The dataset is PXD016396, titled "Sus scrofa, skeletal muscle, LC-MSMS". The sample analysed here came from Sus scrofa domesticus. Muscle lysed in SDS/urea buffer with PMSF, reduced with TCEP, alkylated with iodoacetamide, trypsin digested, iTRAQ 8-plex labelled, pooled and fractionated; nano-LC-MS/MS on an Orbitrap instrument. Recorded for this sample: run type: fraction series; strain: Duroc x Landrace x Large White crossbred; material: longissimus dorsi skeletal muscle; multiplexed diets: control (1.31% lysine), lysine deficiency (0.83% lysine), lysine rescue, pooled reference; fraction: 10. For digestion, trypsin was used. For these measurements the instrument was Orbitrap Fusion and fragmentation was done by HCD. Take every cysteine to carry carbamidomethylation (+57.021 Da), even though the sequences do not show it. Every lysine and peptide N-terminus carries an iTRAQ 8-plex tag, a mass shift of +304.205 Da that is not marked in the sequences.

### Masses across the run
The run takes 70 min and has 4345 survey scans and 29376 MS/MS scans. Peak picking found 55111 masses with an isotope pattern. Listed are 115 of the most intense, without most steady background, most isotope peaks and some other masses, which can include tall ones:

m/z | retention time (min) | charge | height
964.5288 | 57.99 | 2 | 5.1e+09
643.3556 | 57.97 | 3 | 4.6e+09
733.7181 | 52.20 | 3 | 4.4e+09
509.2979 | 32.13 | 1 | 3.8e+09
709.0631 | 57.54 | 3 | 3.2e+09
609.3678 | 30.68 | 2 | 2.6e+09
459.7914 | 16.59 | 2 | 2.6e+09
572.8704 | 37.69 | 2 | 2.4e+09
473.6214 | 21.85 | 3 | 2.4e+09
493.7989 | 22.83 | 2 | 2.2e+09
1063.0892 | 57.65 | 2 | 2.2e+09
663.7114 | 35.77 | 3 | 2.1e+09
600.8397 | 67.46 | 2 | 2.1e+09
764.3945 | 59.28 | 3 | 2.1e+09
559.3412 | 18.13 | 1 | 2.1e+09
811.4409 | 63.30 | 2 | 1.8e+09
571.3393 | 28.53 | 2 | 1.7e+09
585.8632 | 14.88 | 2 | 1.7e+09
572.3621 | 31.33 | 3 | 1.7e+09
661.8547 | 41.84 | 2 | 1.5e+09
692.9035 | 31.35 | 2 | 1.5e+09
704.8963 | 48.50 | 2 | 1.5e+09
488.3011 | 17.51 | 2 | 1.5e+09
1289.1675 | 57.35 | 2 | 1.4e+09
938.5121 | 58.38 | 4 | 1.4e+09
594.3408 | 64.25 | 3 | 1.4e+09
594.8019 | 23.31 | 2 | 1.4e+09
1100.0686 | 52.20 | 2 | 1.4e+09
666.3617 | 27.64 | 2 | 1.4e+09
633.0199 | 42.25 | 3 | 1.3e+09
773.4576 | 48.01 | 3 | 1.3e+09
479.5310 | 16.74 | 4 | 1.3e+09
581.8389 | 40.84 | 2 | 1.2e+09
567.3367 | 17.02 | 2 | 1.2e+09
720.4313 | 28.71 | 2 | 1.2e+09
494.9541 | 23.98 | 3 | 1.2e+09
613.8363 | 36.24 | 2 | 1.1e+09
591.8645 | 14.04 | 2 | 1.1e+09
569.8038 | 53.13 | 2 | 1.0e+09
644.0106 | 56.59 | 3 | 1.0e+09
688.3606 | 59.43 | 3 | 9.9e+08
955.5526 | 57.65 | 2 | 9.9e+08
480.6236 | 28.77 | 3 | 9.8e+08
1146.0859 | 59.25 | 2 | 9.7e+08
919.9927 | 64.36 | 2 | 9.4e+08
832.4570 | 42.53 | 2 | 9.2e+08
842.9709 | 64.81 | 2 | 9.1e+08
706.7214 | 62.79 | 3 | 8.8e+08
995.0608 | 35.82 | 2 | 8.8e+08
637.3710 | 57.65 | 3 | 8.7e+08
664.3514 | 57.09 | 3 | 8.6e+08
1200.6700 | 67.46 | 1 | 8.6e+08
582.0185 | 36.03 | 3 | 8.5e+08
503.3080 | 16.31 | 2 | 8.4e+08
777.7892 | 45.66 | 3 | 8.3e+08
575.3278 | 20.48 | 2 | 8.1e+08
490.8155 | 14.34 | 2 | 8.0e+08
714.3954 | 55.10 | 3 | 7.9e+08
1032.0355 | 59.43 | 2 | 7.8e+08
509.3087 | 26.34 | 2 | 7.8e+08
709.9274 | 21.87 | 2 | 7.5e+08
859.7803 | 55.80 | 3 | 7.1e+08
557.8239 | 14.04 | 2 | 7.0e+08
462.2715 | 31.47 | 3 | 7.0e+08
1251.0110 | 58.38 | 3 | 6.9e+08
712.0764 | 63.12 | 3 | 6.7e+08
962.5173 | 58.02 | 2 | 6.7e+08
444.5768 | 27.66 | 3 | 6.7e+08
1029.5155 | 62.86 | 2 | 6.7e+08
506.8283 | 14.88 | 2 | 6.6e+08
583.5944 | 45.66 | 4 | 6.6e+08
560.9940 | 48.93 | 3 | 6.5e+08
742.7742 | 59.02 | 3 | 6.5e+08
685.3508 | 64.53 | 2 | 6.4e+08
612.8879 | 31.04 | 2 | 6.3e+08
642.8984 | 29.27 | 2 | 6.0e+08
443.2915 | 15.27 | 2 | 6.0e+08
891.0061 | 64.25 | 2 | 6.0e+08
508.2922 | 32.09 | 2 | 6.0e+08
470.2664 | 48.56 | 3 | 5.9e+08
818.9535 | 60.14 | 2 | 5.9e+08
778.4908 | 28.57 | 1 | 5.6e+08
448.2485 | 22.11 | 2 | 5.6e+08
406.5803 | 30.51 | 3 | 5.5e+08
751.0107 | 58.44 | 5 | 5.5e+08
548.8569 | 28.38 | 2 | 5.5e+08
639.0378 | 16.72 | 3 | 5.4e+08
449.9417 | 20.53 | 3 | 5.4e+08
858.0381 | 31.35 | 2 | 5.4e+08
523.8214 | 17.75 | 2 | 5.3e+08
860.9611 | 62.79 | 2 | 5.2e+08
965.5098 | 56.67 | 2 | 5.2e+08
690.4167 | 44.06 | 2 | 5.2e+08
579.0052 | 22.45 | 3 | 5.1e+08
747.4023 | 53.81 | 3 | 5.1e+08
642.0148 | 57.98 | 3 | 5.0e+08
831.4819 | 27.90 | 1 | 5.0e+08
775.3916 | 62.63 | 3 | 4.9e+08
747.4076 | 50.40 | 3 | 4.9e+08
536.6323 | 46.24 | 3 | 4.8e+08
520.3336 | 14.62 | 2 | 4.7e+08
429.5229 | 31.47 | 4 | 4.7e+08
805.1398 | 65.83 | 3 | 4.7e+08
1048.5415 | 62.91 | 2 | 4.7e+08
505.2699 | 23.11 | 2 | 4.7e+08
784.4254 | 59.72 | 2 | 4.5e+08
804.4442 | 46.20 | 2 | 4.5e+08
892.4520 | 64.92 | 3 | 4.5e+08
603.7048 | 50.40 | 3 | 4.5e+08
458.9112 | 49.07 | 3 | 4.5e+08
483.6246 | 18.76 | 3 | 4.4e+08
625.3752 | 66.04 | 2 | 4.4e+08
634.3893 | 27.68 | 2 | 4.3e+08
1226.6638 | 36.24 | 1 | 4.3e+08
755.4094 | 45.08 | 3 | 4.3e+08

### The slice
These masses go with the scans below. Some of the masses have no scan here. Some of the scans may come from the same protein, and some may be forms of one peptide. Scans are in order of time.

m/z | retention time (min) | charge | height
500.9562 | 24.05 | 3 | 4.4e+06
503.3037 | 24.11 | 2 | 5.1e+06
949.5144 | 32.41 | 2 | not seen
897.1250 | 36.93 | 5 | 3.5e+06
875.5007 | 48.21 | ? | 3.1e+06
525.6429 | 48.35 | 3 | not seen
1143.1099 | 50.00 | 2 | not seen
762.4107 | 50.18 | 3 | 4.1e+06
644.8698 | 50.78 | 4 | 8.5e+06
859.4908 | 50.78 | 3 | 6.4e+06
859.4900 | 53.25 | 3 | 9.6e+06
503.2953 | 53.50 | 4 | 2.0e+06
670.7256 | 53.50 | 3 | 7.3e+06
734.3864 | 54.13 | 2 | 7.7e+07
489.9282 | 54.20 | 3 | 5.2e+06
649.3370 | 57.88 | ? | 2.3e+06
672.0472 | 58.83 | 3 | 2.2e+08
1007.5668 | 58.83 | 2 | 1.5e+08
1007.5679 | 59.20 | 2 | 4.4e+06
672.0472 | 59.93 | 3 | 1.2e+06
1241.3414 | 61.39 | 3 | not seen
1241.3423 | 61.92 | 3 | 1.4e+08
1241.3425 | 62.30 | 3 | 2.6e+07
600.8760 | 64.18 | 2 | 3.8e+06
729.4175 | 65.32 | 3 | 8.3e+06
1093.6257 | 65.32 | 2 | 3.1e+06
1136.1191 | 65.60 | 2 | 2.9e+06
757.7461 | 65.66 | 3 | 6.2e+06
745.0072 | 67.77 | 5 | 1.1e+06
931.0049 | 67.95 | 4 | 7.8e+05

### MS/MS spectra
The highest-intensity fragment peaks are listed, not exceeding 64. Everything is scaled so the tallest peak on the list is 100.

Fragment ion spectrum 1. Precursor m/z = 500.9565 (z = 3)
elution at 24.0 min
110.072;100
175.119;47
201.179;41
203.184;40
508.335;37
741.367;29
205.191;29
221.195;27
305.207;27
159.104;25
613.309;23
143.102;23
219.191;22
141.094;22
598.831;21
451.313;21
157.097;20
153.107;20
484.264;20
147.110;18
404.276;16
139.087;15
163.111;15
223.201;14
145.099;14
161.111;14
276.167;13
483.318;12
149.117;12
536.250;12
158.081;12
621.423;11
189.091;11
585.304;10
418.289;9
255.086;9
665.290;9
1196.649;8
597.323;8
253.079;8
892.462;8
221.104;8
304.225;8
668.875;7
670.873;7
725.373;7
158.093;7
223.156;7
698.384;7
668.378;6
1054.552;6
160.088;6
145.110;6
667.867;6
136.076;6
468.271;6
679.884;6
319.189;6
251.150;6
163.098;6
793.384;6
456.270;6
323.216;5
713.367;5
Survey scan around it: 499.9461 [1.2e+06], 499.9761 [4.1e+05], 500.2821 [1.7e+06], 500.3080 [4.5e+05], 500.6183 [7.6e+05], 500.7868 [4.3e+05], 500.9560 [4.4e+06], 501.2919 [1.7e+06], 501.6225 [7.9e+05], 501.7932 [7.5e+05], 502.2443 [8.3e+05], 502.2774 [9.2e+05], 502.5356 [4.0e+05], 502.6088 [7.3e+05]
Possible identities:
#1 VKEMTER (prob. 90%)
Marked peaks:
y1 175.119
y4 536.250
y5 665.290
b1 404.276
b3(2+) 483.318
y1-NH3 158.093

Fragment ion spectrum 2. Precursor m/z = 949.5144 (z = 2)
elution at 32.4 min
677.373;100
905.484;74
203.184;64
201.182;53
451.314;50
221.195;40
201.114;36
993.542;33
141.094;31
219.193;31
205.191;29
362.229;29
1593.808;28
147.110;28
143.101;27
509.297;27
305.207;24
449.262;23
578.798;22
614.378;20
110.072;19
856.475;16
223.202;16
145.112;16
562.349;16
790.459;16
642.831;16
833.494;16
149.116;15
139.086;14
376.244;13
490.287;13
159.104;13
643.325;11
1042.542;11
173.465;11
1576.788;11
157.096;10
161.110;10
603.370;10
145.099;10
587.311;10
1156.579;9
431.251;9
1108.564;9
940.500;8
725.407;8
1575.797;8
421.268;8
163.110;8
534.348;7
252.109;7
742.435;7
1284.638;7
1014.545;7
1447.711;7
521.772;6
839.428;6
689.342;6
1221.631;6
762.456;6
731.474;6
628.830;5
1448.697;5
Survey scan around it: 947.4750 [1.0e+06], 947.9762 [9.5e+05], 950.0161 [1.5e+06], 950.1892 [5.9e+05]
Possible identities:
#1 GSLDIDHNQYK (prob. 99%)
Marked peaks:
y1 451.314
y2 614.378
y3 742.435
y4 856.475
y5 993.542
y6 1108.564
y7 1221.631
b1 362.229
b2 449.262
b3 562.349
b4 677.373
b5 790.459
b6 905.484
b7 1042.542
b7(2+) 521.772
b8 1156.579
b8(2+) 578.798
b9 1284.638
b9(2+) 642.831
b10 1447.711
y3-NH3 725.407
b2-H2O 431.251
a2 421.268
a3 534.348
a5 762.456
a7 1014.545
precursor-H2O(2+) 940.500
int. HN 252.109
immonium H 110.072

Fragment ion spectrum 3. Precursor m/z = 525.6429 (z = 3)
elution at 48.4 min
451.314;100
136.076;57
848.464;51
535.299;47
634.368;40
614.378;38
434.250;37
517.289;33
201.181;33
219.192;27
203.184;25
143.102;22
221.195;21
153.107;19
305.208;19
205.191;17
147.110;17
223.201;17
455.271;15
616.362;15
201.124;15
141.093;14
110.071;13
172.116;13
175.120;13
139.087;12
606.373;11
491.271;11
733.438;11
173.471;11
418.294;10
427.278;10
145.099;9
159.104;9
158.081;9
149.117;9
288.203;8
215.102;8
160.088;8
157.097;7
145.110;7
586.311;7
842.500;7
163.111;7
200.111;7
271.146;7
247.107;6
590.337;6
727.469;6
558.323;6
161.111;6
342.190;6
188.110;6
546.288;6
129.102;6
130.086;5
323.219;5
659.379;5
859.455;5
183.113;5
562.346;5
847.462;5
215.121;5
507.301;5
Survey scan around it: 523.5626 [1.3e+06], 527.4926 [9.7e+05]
Possible identities:
#1 ETVVDLYK (prob. 99%)
Marked peaks:
y1 451.314
y2 614.378
y3 727.469
y4 842.500
b1 434.250
b2 535.299
b3 634.368
b4 733.438
b5 848.464
b2-H2O 517.289
b3-H2O 616.362
a2 507.301
a3 606.373
int. TV-H2O 183.113
int. TV 201.124
int. VD 215.102
immonium Y 136.076

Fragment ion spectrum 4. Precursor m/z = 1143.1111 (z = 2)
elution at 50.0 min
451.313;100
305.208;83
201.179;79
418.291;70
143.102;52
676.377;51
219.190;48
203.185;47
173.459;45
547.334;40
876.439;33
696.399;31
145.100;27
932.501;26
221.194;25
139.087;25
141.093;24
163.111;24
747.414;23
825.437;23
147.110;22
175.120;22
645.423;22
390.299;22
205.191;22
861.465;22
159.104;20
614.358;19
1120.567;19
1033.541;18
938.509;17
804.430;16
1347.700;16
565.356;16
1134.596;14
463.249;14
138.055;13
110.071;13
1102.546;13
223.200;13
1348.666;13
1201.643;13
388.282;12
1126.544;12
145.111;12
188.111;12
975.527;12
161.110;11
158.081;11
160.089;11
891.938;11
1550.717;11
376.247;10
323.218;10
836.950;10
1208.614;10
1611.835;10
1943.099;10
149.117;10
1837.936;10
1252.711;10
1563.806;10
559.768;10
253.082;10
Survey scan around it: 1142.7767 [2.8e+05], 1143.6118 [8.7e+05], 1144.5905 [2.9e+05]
Possible identities:
#1 LEEAGGATSVQIEMNK (prob. 99%)
Marked peaks:
y1 451.313
y2 565.356
y3 696.399
y4 825.437
y5 938.509
b1 418.291
b2 547.334
b3 676.377
b4 747.414
b5 804.430
b6 861.465
b7 932.501
b8 1033.541
b9 1120.567
b11 1347.700
b9-H2O 1102.546
b10-H2O 1201.643
a1 390.299
precursor-NH3(2+) 1134.596
cleaved tag 305.208

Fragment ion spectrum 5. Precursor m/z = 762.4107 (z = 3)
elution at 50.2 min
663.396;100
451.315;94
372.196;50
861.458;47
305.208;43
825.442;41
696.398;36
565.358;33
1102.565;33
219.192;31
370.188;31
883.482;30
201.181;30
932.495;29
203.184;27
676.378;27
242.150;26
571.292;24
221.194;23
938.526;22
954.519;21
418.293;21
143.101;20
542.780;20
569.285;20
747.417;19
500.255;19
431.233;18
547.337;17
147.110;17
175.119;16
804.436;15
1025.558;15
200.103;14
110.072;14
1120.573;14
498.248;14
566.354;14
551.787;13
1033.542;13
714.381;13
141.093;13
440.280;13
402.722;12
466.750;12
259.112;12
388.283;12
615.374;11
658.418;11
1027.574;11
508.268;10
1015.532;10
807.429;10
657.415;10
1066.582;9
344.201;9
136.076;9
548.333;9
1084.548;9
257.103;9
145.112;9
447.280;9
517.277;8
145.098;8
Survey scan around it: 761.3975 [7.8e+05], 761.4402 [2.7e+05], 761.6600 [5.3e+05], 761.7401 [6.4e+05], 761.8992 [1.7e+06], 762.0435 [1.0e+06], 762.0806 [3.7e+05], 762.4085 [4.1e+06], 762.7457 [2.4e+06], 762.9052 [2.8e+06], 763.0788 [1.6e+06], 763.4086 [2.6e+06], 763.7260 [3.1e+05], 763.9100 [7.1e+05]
The same neutral mass as scan 4, at another charge and at about the same time. Recurring here: that scan's b7, b8, b9, y1, y2, y3, y4 and y5.
Possible identities:
#1 LEEAGGATSVQIEMNK (prob. 99%)
Marked peaks:
y1 451.315
y2 565.358
y3 696.398
y4 825.442
y5 938.526
y6 1066.582
b1 418.293
b2 547.337
b3 676.378
b4 747.417
b5 804.436
b6 861.458
b7 932.495
b8 1033.542
b9 1120.573
y2-NH3 548.333
y4-H2O 807.429
b8-H2O 1015.532
b9-H2O 1102.565

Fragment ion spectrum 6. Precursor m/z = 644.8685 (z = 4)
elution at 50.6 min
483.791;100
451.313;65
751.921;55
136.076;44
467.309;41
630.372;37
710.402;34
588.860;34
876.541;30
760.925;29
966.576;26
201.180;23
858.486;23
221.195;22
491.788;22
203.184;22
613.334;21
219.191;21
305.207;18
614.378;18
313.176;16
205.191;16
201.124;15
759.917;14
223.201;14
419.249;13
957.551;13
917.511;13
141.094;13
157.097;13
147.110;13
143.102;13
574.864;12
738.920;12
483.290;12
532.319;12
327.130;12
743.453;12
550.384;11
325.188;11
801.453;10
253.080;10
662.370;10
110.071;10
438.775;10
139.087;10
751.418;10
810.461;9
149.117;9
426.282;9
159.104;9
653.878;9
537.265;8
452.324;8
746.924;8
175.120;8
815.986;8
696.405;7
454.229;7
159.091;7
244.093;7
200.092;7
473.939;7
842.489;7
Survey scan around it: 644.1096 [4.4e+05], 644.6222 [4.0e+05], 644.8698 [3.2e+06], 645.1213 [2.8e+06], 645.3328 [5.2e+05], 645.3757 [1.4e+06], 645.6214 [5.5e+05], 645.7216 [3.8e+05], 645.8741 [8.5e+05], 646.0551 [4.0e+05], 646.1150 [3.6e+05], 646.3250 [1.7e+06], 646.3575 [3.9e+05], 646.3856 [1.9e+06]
Possible identities: unknown

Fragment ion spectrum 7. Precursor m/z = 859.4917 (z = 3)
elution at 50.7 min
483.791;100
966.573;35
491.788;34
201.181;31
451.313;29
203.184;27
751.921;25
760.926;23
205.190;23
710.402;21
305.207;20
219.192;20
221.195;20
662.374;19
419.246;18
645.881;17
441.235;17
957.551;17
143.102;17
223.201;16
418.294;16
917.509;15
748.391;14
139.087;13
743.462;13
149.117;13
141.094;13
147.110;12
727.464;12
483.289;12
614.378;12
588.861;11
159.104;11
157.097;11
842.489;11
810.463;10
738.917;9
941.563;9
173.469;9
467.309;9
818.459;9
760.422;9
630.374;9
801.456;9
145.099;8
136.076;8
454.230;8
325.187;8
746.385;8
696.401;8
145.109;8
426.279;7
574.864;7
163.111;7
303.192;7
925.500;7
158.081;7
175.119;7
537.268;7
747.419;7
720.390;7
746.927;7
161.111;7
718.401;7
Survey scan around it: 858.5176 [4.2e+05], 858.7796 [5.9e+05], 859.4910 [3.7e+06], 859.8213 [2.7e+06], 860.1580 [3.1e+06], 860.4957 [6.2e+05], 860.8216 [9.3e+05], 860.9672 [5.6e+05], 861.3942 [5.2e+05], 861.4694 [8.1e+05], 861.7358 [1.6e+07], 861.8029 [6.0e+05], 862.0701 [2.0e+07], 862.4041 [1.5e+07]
Possible identities: no confident match

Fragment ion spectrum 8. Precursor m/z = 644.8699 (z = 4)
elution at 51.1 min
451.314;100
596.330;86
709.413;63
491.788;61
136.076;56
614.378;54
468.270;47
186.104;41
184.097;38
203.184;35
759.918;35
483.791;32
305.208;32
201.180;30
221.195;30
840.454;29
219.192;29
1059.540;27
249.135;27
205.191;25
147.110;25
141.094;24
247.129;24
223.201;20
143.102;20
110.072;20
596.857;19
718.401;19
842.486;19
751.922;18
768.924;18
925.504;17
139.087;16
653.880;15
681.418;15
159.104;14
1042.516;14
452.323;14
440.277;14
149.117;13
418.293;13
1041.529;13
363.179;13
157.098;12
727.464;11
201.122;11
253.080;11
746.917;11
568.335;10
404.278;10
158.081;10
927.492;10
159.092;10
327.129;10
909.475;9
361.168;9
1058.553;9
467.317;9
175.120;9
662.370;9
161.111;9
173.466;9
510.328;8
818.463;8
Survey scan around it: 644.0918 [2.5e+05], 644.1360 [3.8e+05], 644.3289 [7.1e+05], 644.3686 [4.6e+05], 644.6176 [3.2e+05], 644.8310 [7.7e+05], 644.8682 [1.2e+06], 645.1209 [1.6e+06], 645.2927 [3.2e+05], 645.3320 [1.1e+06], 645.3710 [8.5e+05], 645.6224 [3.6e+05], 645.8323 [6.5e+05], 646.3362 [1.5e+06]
Relative to scan 3, this peptide measures about 1001.54 Da heavier. The peaks in common include scan 3's y1, y2, y3 and y4.
Possible identities:
#1 NKDP(+15.99)LNETVVDLYK (prob. 65%)
Marked peaks:
y1 451.314
y2 614.378
y3 727.464
y4 842.486
b3(2+) 483.791
b5(2+) 596.857
b6(2+) 653.880
b7(2+) 718.401
b8(2+) 768.924
b9(2+) 818.463
b11(2+) 925.504
b8-H2O(2+) 759.918
immonium Y 136.076

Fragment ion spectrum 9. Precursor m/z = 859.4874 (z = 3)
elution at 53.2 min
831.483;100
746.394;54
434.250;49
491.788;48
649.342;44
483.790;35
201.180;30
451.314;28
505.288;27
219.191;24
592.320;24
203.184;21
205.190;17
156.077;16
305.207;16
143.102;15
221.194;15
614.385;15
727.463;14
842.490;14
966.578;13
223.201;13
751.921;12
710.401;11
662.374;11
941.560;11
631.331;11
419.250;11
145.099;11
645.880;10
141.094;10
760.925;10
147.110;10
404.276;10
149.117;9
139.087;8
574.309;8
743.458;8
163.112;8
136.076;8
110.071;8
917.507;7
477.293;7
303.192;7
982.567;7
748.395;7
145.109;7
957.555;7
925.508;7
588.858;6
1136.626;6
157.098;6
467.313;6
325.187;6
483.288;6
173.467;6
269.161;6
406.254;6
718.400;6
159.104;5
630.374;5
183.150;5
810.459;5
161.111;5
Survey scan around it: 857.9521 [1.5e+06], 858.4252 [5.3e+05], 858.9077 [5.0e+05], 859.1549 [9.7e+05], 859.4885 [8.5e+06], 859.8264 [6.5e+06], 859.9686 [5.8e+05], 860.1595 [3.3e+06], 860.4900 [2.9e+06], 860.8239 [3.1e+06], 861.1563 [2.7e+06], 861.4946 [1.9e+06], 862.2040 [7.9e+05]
Possible identities: unidentified

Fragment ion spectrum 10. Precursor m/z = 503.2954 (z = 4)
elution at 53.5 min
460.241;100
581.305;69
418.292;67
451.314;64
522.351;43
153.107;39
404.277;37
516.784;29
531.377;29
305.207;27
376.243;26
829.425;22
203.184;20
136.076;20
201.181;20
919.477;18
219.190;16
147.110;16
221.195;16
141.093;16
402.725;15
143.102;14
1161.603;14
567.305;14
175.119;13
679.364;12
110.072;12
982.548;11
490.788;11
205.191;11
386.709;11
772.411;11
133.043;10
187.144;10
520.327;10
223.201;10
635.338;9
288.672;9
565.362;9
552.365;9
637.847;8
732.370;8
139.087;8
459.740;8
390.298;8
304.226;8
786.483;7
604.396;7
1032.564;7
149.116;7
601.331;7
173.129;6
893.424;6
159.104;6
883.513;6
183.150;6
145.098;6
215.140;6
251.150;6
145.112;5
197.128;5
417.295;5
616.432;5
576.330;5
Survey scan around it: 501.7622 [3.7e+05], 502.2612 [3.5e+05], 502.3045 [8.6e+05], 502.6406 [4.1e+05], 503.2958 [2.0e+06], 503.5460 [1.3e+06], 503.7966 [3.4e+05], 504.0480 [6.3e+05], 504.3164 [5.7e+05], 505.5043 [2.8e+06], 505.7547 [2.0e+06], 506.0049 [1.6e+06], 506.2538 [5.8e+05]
Possible identities:
#1 RDIDDLELTLAK (prob. 99%)
Marked peaks:
y1 451.314
y2 522.351
b2 576.330
b2(2+) 288.672
b4(2+) 402.725
b5 919.477
b5(2+) 460.241
b6 1032.564
b6(2+) 516.784
b7 1161.603
b7(2+) 581.305
b8(2+) 637.847
b9-H2O(2+) 679.364

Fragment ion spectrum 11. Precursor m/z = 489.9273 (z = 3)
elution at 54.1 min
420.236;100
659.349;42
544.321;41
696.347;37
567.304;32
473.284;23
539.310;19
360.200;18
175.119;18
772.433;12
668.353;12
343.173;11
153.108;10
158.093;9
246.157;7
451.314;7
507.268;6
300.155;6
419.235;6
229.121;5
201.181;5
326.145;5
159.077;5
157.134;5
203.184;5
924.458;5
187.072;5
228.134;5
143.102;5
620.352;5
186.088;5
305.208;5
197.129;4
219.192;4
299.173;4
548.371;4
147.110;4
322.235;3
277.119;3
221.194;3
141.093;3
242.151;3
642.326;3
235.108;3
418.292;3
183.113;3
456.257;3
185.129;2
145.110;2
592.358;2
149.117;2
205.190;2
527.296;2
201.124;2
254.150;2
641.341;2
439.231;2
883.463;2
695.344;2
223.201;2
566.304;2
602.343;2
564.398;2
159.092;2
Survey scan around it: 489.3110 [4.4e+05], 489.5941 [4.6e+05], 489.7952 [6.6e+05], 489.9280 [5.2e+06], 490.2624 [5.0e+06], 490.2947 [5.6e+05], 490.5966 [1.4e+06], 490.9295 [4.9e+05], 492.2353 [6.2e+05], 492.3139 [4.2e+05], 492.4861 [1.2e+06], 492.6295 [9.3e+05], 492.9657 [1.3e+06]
Possible identities:
#1 DFELN(+0.98)ALNAR (prob. 99%)
Marked peaks:
y1 175.119
y2 246.157
y3 360.200
y4 473.284
y5 544.321
y6 659.349
y7 772.433
b1 420.236
b2 567.304
b3 696.347
b5 924.458
y1-NH3 158.093
y3-NH3 343.173
y4-NH3 456.257
y5-NH3 527.296
y6-NH3 642.326
y8-H2O 883.463
a2 539.310
a3 668.353
int. AL-CO 157.134
int. N(+0.98)A-CO 159.077
int. AL 185.129
int. NA 186.088
int. N(+0.98)A 187.072
int. LN 228.134
int. FE 277.119
int. ALN 299.173
int. LN(+0.98)A 300.155

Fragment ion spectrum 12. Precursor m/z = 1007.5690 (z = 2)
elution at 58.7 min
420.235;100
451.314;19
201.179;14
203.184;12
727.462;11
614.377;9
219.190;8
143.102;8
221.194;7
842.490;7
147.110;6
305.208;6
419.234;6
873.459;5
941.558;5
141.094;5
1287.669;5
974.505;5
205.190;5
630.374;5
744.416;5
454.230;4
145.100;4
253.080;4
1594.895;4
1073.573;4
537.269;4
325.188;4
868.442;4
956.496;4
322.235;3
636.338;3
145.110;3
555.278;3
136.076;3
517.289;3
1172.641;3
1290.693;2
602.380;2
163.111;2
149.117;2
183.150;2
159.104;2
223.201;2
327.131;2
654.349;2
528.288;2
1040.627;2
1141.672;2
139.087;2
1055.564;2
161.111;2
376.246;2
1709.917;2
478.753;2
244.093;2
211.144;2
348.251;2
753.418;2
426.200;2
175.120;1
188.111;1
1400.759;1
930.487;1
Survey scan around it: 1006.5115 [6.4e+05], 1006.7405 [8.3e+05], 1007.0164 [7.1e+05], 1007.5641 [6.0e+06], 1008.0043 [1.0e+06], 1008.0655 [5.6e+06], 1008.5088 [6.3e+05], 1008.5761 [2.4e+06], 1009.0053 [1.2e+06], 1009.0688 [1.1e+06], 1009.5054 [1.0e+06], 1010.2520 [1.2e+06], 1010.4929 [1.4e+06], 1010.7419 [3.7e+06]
Relative to scan 3, this peptide measures about 439.22 Da heavier. The peaks in common include that scan's y1, y2, y3 and y4. Moved by the same mass: scan 3's b1 to 873.459 (b5 here), b2 to 974.505 (b6 here), b3 to 1073.573 (b7 here), b4 to 1172.641 (b8 here), b5 to 1287.669 (b9 here).
Possible identities:
#1 DPLNETVVDLYK (prob. 99%)
Marked peaks:
y1 451.314
y2 614.377
y3 727.462
y4 842.490
y5 941.558
y6 1040.627
y7 1141.672
y11 1594.895
b1 420.235
b2 517.289
b3 630.374
b4 744.416
b5 873.459
b6 974.505
b7 1073.573
b8 1172.641
b9 1287.669
b10 1400.759
b6-H2O 956.496
b7-H2O 1055.564
a3 602.380
int. PL-CO 183.150
int. PL 211.144
int. NE 244.093
int. PLN 325.188
int. PLNE 454.230
int. PLNET 555.278
immonium Y 136.076

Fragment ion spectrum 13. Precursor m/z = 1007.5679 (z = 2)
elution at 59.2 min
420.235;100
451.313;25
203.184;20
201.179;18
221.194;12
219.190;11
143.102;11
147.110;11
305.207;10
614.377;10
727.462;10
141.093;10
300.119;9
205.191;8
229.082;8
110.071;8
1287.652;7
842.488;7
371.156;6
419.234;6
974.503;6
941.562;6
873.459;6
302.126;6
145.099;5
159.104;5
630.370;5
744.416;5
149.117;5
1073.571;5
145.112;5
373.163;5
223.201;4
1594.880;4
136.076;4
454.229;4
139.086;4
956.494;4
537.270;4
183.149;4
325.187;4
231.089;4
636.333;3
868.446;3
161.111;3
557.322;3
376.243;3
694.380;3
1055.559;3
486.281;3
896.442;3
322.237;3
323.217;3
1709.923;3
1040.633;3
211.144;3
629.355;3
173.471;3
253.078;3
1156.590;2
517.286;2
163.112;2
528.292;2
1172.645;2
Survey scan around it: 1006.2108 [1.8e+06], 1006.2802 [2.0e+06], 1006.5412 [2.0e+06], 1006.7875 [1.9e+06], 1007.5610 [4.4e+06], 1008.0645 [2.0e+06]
The same precursor as scan 12. Recurring here: scan 12's b9, y1, y2, y3, y4, y5, y6 and y11.
Possible identities:
#1 DPLNETVVDLYK (prob. 99%)
Marked peaks:
y1 451.313
y2 614.377
y3 727.462
y4 842.488
y5 941.562
y6 1040.633
y11 1594.880
b1 420.235
b2 517.286
b3 630.370
b4 744.416
b5 873.459
b6 974.503
b7 1073.571
b8 1172.645
b9 1287.652
b6-H2O 956.494
b7-H2O 1055.559
int. PL-CO 183.149
int. PL 211.144
int. PLN 325.187
int. PLNE 454.229
immonium Y 136.076

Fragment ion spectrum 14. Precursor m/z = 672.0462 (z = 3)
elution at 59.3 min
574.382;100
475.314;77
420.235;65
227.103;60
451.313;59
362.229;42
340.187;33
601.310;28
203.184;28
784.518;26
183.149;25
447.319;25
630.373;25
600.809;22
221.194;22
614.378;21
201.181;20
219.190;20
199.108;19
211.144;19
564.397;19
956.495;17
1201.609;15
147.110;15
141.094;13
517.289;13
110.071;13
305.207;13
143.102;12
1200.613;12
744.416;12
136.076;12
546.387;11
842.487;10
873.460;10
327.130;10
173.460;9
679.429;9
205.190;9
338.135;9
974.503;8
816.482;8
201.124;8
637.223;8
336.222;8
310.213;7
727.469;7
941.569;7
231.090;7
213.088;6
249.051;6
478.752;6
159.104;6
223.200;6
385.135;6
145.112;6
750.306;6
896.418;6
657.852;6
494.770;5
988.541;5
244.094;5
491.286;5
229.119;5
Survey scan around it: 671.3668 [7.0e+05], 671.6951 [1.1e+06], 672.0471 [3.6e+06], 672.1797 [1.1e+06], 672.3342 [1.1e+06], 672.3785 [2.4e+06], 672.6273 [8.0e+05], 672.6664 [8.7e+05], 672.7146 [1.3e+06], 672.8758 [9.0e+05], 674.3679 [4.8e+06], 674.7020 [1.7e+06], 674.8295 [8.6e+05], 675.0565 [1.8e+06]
The same neutral mass as scan 13, at another charge and at about the same time. Recurring here: scan 13's b3, b4, b5, b6, y1, y2, y3 and y4.
Possible identities:
#1 DPLNETVVDLYK (prob. 99%)
Marked peaks:
y1 451.313
y2 614.378
y3 727.469
y4 842.487
b1 420.235
b2 517.289
b3 630.373
b4 744.416
b5 873.460
b6 974.503
b6-H2O 956.495
immonium Y 136.076

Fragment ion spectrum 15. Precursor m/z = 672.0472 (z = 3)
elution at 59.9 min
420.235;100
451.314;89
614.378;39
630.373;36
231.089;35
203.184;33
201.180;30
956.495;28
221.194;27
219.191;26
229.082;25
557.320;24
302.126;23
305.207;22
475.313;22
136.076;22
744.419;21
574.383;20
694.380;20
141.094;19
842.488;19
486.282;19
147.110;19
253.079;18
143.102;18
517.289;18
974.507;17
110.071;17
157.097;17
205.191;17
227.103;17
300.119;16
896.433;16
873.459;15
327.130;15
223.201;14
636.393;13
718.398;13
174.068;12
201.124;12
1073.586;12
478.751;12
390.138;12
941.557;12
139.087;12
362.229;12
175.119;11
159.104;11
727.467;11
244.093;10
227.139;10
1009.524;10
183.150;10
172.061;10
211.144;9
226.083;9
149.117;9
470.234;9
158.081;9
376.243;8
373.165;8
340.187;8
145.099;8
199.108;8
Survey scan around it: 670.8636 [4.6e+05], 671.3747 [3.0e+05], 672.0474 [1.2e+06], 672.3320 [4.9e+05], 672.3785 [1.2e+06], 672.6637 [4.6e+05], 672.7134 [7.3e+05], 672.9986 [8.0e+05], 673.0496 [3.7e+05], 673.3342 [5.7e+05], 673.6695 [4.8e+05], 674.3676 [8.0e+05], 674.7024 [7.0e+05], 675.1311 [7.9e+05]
The same neutral mass as scan 13, at another charge. The peaks in common include scan 13's b5, b6, b7, y1, y2, y3, y4 and y5.
Possible identities:
#1 DPLNETVVDLYK (prob. 99%)
Marked peaks:
y1 451.314
y2 614.378
y3 727.467
y4 842.488
y5 941.557
b1 420.235
b2 517.289
b3 630.373
b4 744.419
b5 873.459
b6 974.507
b7 1073.586
b6-H2O 956.495
immonium Y 136.076

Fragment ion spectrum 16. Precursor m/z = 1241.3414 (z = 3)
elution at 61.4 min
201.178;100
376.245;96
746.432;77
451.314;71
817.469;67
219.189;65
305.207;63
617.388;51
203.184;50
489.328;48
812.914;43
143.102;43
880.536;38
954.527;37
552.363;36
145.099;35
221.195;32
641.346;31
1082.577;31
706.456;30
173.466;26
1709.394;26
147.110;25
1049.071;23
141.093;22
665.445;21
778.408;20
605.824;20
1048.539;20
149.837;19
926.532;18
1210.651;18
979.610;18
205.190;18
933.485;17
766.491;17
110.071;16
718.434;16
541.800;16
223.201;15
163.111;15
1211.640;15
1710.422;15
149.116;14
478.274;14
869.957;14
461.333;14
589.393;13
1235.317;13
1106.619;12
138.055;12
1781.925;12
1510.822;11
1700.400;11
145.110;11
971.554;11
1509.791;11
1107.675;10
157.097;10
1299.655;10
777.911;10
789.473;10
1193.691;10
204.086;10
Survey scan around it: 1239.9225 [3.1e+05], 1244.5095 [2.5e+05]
Possible identities:
#1 ALQEAHQQALDDLQAEEDKVNTLTK selected as M+1 (prob. 99%)
Marked peaks:
y1 451.314
y2 552.363
y3 665.445
y4 766.491
y5 880.536
y6 979.610
y7(2+) 706.456
y14(2+) 1106.619
b1 376.245
b2 489.328
b3 617.388
b4 746.432
b5 817.469
b6 954.527
b7 1082.577
b7(2+) 541.800
b8 1210.651
b8(2+) 605.824
b9(2+) 641.346
b11 1509.791
b12(2+) 812.914
b14(2+) 933.485
a2 461.333
a3 589.393
a4 718.434
a5 789.473
a6 926.532
precursor-NH3(3+) 1235.317
immonium H 110.071

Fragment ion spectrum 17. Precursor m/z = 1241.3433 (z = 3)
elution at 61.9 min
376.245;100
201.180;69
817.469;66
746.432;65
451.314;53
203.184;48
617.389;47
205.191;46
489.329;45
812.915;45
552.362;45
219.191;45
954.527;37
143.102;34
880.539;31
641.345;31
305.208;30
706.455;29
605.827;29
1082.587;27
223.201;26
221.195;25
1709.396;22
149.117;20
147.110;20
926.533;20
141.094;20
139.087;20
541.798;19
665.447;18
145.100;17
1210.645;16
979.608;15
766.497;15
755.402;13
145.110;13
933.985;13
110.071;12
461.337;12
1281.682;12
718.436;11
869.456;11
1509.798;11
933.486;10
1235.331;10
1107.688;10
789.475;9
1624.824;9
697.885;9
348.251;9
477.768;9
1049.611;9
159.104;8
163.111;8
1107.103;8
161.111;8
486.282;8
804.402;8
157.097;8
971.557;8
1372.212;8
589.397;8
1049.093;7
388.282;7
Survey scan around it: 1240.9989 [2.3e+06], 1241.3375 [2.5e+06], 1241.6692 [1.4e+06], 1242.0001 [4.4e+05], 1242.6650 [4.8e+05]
Possible identities:
#1 ALQEAHQQALDDLQAEEDKVNTLTK selected as M+1 (prob. 85%)
Marked peaks:
y1 451.314
y2 552.362
y3 665.447
y4 766.497
y5 880.539
y6 979.608
y7(2+) 706.455
y13(2+) 1049.093
b1 376.245
b2 489.329
b3 617.389
b4 746.432
b5 817.469
b6 954.527
b6(2+) 477.768
b7 1082.587
b7(2+) 541.798
b8 1210.645
b8(2+) 605.827
b9 1281.682
b9(2+) 641.345
b10(2+) 697.885
b11 1509.798
b11(2+) 755.402
b12 1624.824
b12(2+) 812.915
b13(2+) 869.456
b14(2+) 933.486
b12-NH3(2+) 804.402
a1 348.251
a2 461.337
a3 589.397
a4 718.436
a5 789.475
a6 926.533
precursor-NH3(3+) 1235.331
immonium H 110.071
b14(2+) M+1 933.985

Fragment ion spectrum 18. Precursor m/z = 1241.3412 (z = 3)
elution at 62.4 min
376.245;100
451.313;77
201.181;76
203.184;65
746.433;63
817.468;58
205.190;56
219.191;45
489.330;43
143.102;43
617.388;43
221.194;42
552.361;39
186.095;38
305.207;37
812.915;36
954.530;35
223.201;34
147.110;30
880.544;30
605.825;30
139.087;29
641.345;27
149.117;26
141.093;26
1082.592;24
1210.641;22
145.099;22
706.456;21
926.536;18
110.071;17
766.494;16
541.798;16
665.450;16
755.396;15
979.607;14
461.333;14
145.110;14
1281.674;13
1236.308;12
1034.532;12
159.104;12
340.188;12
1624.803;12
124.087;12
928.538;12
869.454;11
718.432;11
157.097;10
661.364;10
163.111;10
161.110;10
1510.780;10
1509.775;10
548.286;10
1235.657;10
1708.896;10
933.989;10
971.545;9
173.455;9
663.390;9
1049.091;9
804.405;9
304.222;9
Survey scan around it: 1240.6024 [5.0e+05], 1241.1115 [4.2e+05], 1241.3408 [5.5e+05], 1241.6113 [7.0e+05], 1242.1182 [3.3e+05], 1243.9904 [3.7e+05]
Possible identities:
#1 ALQEAHQQALDDLQAEEDKVNTLTK selected as M+1 (prob. 90%)
Marked peaks:
y1 451.313
y2 552.361
y3 665.450
y4 766.494
y5 880.544
y6 979.607
y7(2+) 706.456
y11(2+) 928.538
y13(2+) 1049.091
b1 376.245
b2 489.330
b3 617.388
b4 746.433
b5 817.468
b6 954.530
b7 1082.592
b7(2+) 541.798
b8 1210.641
b8(2+) 605.825
b9 1281.674
b9(2+) 641.345
b11 1509.775
b11(2+) 755.396
b12 1624.803
b12(2+) 812.915
b13(2+) 869.454
b12-NH3(2+) 804.405
a2 461.333
a4 718.432
a6 926.536
immonium H 110.071
b11 M+1 1510.780

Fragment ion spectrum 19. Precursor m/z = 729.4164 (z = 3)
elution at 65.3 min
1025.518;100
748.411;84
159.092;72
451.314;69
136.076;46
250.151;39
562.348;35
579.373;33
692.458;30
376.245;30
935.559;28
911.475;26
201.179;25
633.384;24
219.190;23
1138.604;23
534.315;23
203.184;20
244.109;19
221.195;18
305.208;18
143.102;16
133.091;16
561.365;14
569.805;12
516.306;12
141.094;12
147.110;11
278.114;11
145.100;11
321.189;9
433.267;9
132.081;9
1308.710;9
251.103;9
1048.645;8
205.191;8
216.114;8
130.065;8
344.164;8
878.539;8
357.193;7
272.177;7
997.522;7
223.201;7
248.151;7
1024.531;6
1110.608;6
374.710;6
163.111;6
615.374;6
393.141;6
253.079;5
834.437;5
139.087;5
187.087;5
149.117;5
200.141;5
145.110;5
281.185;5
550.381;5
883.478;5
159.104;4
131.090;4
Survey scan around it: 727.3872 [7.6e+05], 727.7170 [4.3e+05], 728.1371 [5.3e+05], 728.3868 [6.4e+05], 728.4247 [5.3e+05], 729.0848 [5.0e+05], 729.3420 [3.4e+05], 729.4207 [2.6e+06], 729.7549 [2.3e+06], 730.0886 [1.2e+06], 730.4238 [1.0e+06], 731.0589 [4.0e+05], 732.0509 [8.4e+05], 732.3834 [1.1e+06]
Possible identities:
#1 AGTVDYNIIGWLQK (prob. 99%)
Marked peaks:
y1 451.314
y2 579.373
y3 692.458
y4 878.539
y5 935.559
y6 1048.645
b1 376.245
b2 433.267
b3 534.315
b4 633.384
b5 748.411
b6 911.475
b7 1025.518
b8 1138.604
b10 1308.710
y2-H2O 561.365
y2-NH3 562.348
b3-H2O 516.306
b4-H2O 615.374
a6 883.478
a7 997.522
a8 1110.608
int. GW-CO 216.114
int. GW 244.109
int. YN 278.114
int. IGW 357.193
int. DYN 393.141
immonium Y 136.076
immonium W 159.092

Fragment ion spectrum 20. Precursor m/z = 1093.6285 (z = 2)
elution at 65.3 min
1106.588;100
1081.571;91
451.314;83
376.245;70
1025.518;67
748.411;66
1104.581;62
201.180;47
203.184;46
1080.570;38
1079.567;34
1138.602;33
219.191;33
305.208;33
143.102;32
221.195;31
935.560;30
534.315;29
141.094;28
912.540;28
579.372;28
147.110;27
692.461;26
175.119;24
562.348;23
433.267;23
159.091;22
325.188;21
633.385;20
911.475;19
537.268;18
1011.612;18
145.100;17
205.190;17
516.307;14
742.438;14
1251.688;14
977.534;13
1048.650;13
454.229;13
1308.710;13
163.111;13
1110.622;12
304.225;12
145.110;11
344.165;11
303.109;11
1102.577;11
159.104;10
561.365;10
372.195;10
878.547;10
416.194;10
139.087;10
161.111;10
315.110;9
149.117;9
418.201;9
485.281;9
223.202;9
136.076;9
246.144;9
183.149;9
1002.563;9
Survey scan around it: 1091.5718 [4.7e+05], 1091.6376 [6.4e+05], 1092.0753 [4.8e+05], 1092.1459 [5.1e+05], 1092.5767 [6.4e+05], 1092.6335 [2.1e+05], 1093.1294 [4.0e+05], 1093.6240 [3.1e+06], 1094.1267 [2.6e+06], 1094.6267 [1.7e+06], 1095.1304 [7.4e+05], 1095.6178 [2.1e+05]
Same neutral mass as scan 19, at another charge and at about the same time. Shared peaks include scan 19's b8, b10, y1, y2, y3, y4, y5 and y6.
Possible identities:
#1 AGTVDYNIIGWLQK (prob. 99%)
Marked peaks:
y1 451.314
y2 579.372
y3 692.461
y4 878.547
y5 935.560
y6 1048.650
b1 376.245
b2 433.267
b3 534.315
b4 633.385
b5 748.411
b6 911.475
b7 1025.518
b8 1138.602
b9 1251.688
b10 1308.710
y2-H2O 561.365
y2-NH3 562.348
b3-H2O 516.307
immonium Y 136.076
immonium W 159.091

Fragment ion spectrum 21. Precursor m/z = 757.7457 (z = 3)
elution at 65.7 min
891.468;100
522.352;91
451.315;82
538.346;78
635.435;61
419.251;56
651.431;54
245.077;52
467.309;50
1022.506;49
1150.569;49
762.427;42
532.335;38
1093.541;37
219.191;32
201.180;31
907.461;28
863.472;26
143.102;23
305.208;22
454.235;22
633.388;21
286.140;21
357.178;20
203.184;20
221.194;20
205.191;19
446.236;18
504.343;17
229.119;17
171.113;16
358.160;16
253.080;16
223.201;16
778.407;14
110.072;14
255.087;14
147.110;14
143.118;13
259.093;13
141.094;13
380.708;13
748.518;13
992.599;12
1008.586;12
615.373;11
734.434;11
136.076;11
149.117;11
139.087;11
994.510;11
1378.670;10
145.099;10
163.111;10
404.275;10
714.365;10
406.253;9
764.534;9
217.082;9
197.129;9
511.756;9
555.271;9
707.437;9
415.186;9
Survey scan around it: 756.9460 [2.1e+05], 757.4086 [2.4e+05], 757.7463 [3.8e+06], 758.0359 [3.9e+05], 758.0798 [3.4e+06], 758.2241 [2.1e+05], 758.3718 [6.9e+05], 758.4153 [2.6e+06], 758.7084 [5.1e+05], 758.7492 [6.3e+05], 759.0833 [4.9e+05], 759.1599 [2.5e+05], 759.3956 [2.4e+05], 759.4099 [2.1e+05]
Possible identities:
#1 NLTEEM(+15.99)AGLDEIIAK (prob. 99%)
Marked peaks:
y1 451.315
y2 522.352
y3 635.435
y4 748.518
b1 419.251
b2 532.335
b3 633.388
b4 762.427
b5 891.468
b3-H2O 615.373
a2 504.343
a4 734.434
a5 863.472
int. GLD 286.140
int. AGLD 357.178
int. LDE 358.160

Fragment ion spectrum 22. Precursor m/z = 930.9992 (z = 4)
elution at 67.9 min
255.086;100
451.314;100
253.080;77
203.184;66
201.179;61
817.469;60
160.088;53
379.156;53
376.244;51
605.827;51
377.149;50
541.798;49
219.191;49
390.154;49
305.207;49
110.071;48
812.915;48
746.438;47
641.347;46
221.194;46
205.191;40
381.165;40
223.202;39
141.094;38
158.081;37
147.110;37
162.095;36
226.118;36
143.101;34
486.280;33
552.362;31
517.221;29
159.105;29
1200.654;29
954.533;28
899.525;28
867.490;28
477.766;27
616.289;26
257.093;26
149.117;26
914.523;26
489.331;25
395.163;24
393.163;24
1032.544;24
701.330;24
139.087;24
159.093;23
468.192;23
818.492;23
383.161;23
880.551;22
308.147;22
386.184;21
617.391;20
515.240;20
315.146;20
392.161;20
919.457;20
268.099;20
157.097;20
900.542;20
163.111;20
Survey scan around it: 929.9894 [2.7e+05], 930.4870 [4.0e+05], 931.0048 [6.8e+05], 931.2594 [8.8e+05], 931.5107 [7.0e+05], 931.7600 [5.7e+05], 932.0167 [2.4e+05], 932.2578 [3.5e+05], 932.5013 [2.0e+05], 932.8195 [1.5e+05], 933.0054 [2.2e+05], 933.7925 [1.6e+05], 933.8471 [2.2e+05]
Possible identities:
#1 ALQEAHQQALDDLQAEEDKVNTLTK (prob. 99%)
Marked peaks:
y1 451.314
y2 552.362
y5 880.551
b1 376.244
b2 489.331
b3 617.391
b4 746.438
b5 817.469
b6 954.533
b6(2+) 477.766
b7(2+) 541.798
b8(2+) 605.827
b9(2+) 641.347
b12(2+) 812.915
immonium H 110.071

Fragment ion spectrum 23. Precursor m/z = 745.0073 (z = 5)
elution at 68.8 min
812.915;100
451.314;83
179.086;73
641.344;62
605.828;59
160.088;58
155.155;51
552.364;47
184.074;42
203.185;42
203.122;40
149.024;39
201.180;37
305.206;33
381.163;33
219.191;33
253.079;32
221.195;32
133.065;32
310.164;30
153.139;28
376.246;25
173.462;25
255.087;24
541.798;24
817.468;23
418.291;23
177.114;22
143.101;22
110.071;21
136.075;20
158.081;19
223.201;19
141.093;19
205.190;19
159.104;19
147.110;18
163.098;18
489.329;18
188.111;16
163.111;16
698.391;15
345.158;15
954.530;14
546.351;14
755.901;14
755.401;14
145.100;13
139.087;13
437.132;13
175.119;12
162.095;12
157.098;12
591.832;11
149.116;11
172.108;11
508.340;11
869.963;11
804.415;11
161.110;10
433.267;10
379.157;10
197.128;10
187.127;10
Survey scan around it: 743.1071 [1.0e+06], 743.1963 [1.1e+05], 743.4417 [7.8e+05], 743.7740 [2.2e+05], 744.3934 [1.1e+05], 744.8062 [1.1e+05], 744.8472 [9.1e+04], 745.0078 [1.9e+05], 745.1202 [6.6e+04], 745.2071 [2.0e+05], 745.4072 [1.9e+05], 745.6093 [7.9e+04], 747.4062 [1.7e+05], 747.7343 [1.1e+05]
Same neutral mass as scan 22, in a different charge state. Shared peaks include that scan's b5, b6, b7(2+), b8(2+), b9(2+), b12(2+), y1 and y2.
Possible identities:
#1 ALQEAHQQALDDLQAEEDKVNTLTK (prob. 90%)
Marked peaks:
y1 451.314
y2 552.364
b1 376.246
b2 489.329
b5 817.468
b6 954.530
b7(2+) 541.798
b8(2+) 605.828
b9(2+) 641.344
b11(2+) 755.401
b12(2+) 812.915
immonium H 110.071
b11(2+) M+1 755.901

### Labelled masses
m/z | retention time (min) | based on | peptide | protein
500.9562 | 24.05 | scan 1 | VKEMTER | MYH7
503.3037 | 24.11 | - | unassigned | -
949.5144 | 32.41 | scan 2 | GSLDIDHNQYK | MYH7
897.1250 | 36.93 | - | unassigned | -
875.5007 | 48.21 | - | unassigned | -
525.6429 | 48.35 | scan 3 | ETVVDLYK | MYH7
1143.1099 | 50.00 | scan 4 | LEEAGGATSVQIEMNK | MYH7
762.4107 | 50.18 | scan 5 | LEEAGGATSVQIEMNK | MYH7
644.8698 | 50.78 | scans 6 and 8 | NKDP(+15.99)LNETVVDLYK (uncertain) | MYH7, if the peptide is right
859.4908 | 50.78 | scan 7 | unassigned | -
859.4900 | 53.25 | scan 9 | unassigned | -
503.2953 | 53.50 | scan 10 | RDIDDLELTLAK | MYH7
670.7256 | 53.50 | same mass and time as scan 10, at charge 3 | RDIDDLELTLAK | MYH7
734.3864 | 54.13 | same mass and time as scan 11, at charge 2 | DFELN(+0.98)ALNAR | MYH7
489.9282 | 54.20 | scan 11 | DFELN(+0.98)ALNAR | MYH7
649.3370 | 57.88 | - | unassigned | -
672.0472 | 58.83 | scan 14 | DPLNETVVDLYK | MYH7
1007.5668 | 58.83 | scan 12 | DPLNETVVDLYK | MYH7
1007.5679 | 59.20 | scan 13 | DPLNETVVDLYK | MYH7
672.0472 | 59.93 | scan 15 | DPLNETVVDLYK | MYH7
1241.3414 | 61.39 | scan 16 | ALQEAHQQALDDLQAEEDKVNTLTK selected as M+1 | MYH7
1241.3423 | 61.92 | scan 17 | ALQEAHQQALDDLQAEEDKVNTLTK selected as M+1 | MYH7
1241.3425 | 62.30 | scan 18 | ALQEAHQQALDDLQAEEDKVNTLTK selected as M+1 | MYH7
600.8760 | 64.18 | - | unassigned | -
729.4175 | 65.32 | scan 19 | AGTVDYNIIGWLQK | MYH7
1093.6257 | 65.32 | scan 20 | AGTVDYNIIGWLQK | MYH7
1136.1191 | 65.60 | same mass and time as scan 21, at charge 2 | NLTEEM(+15.99)AGLDEIIAK | MYH7
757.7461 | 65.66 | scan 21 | NLTEEM(+15.99)AGLDEIIAK | MYH7
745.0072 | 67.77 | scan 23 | ALQEAHQQALDDLQAEEDKVNTLTK | MYH7
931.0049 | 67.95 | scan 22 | ALQEAHQQALDDLQAEEDKVNTLTK | MYH7

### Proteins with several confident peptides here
- Scans 1, 2, 3, 4, 5, 10, 11, 12, 13, 14, 15, 16, 17, 18, 19, 20, 21, 22 and 23: 10 peptides of Myosin-7 (MYH7, P79293). These scans cover residues 583-596, 599-610, 747-757, 919-925, 952-963, 977-991, 998-1022, 1084-1093 and 1150-1165 of its 1935 residues. Scan 8 may belong here too.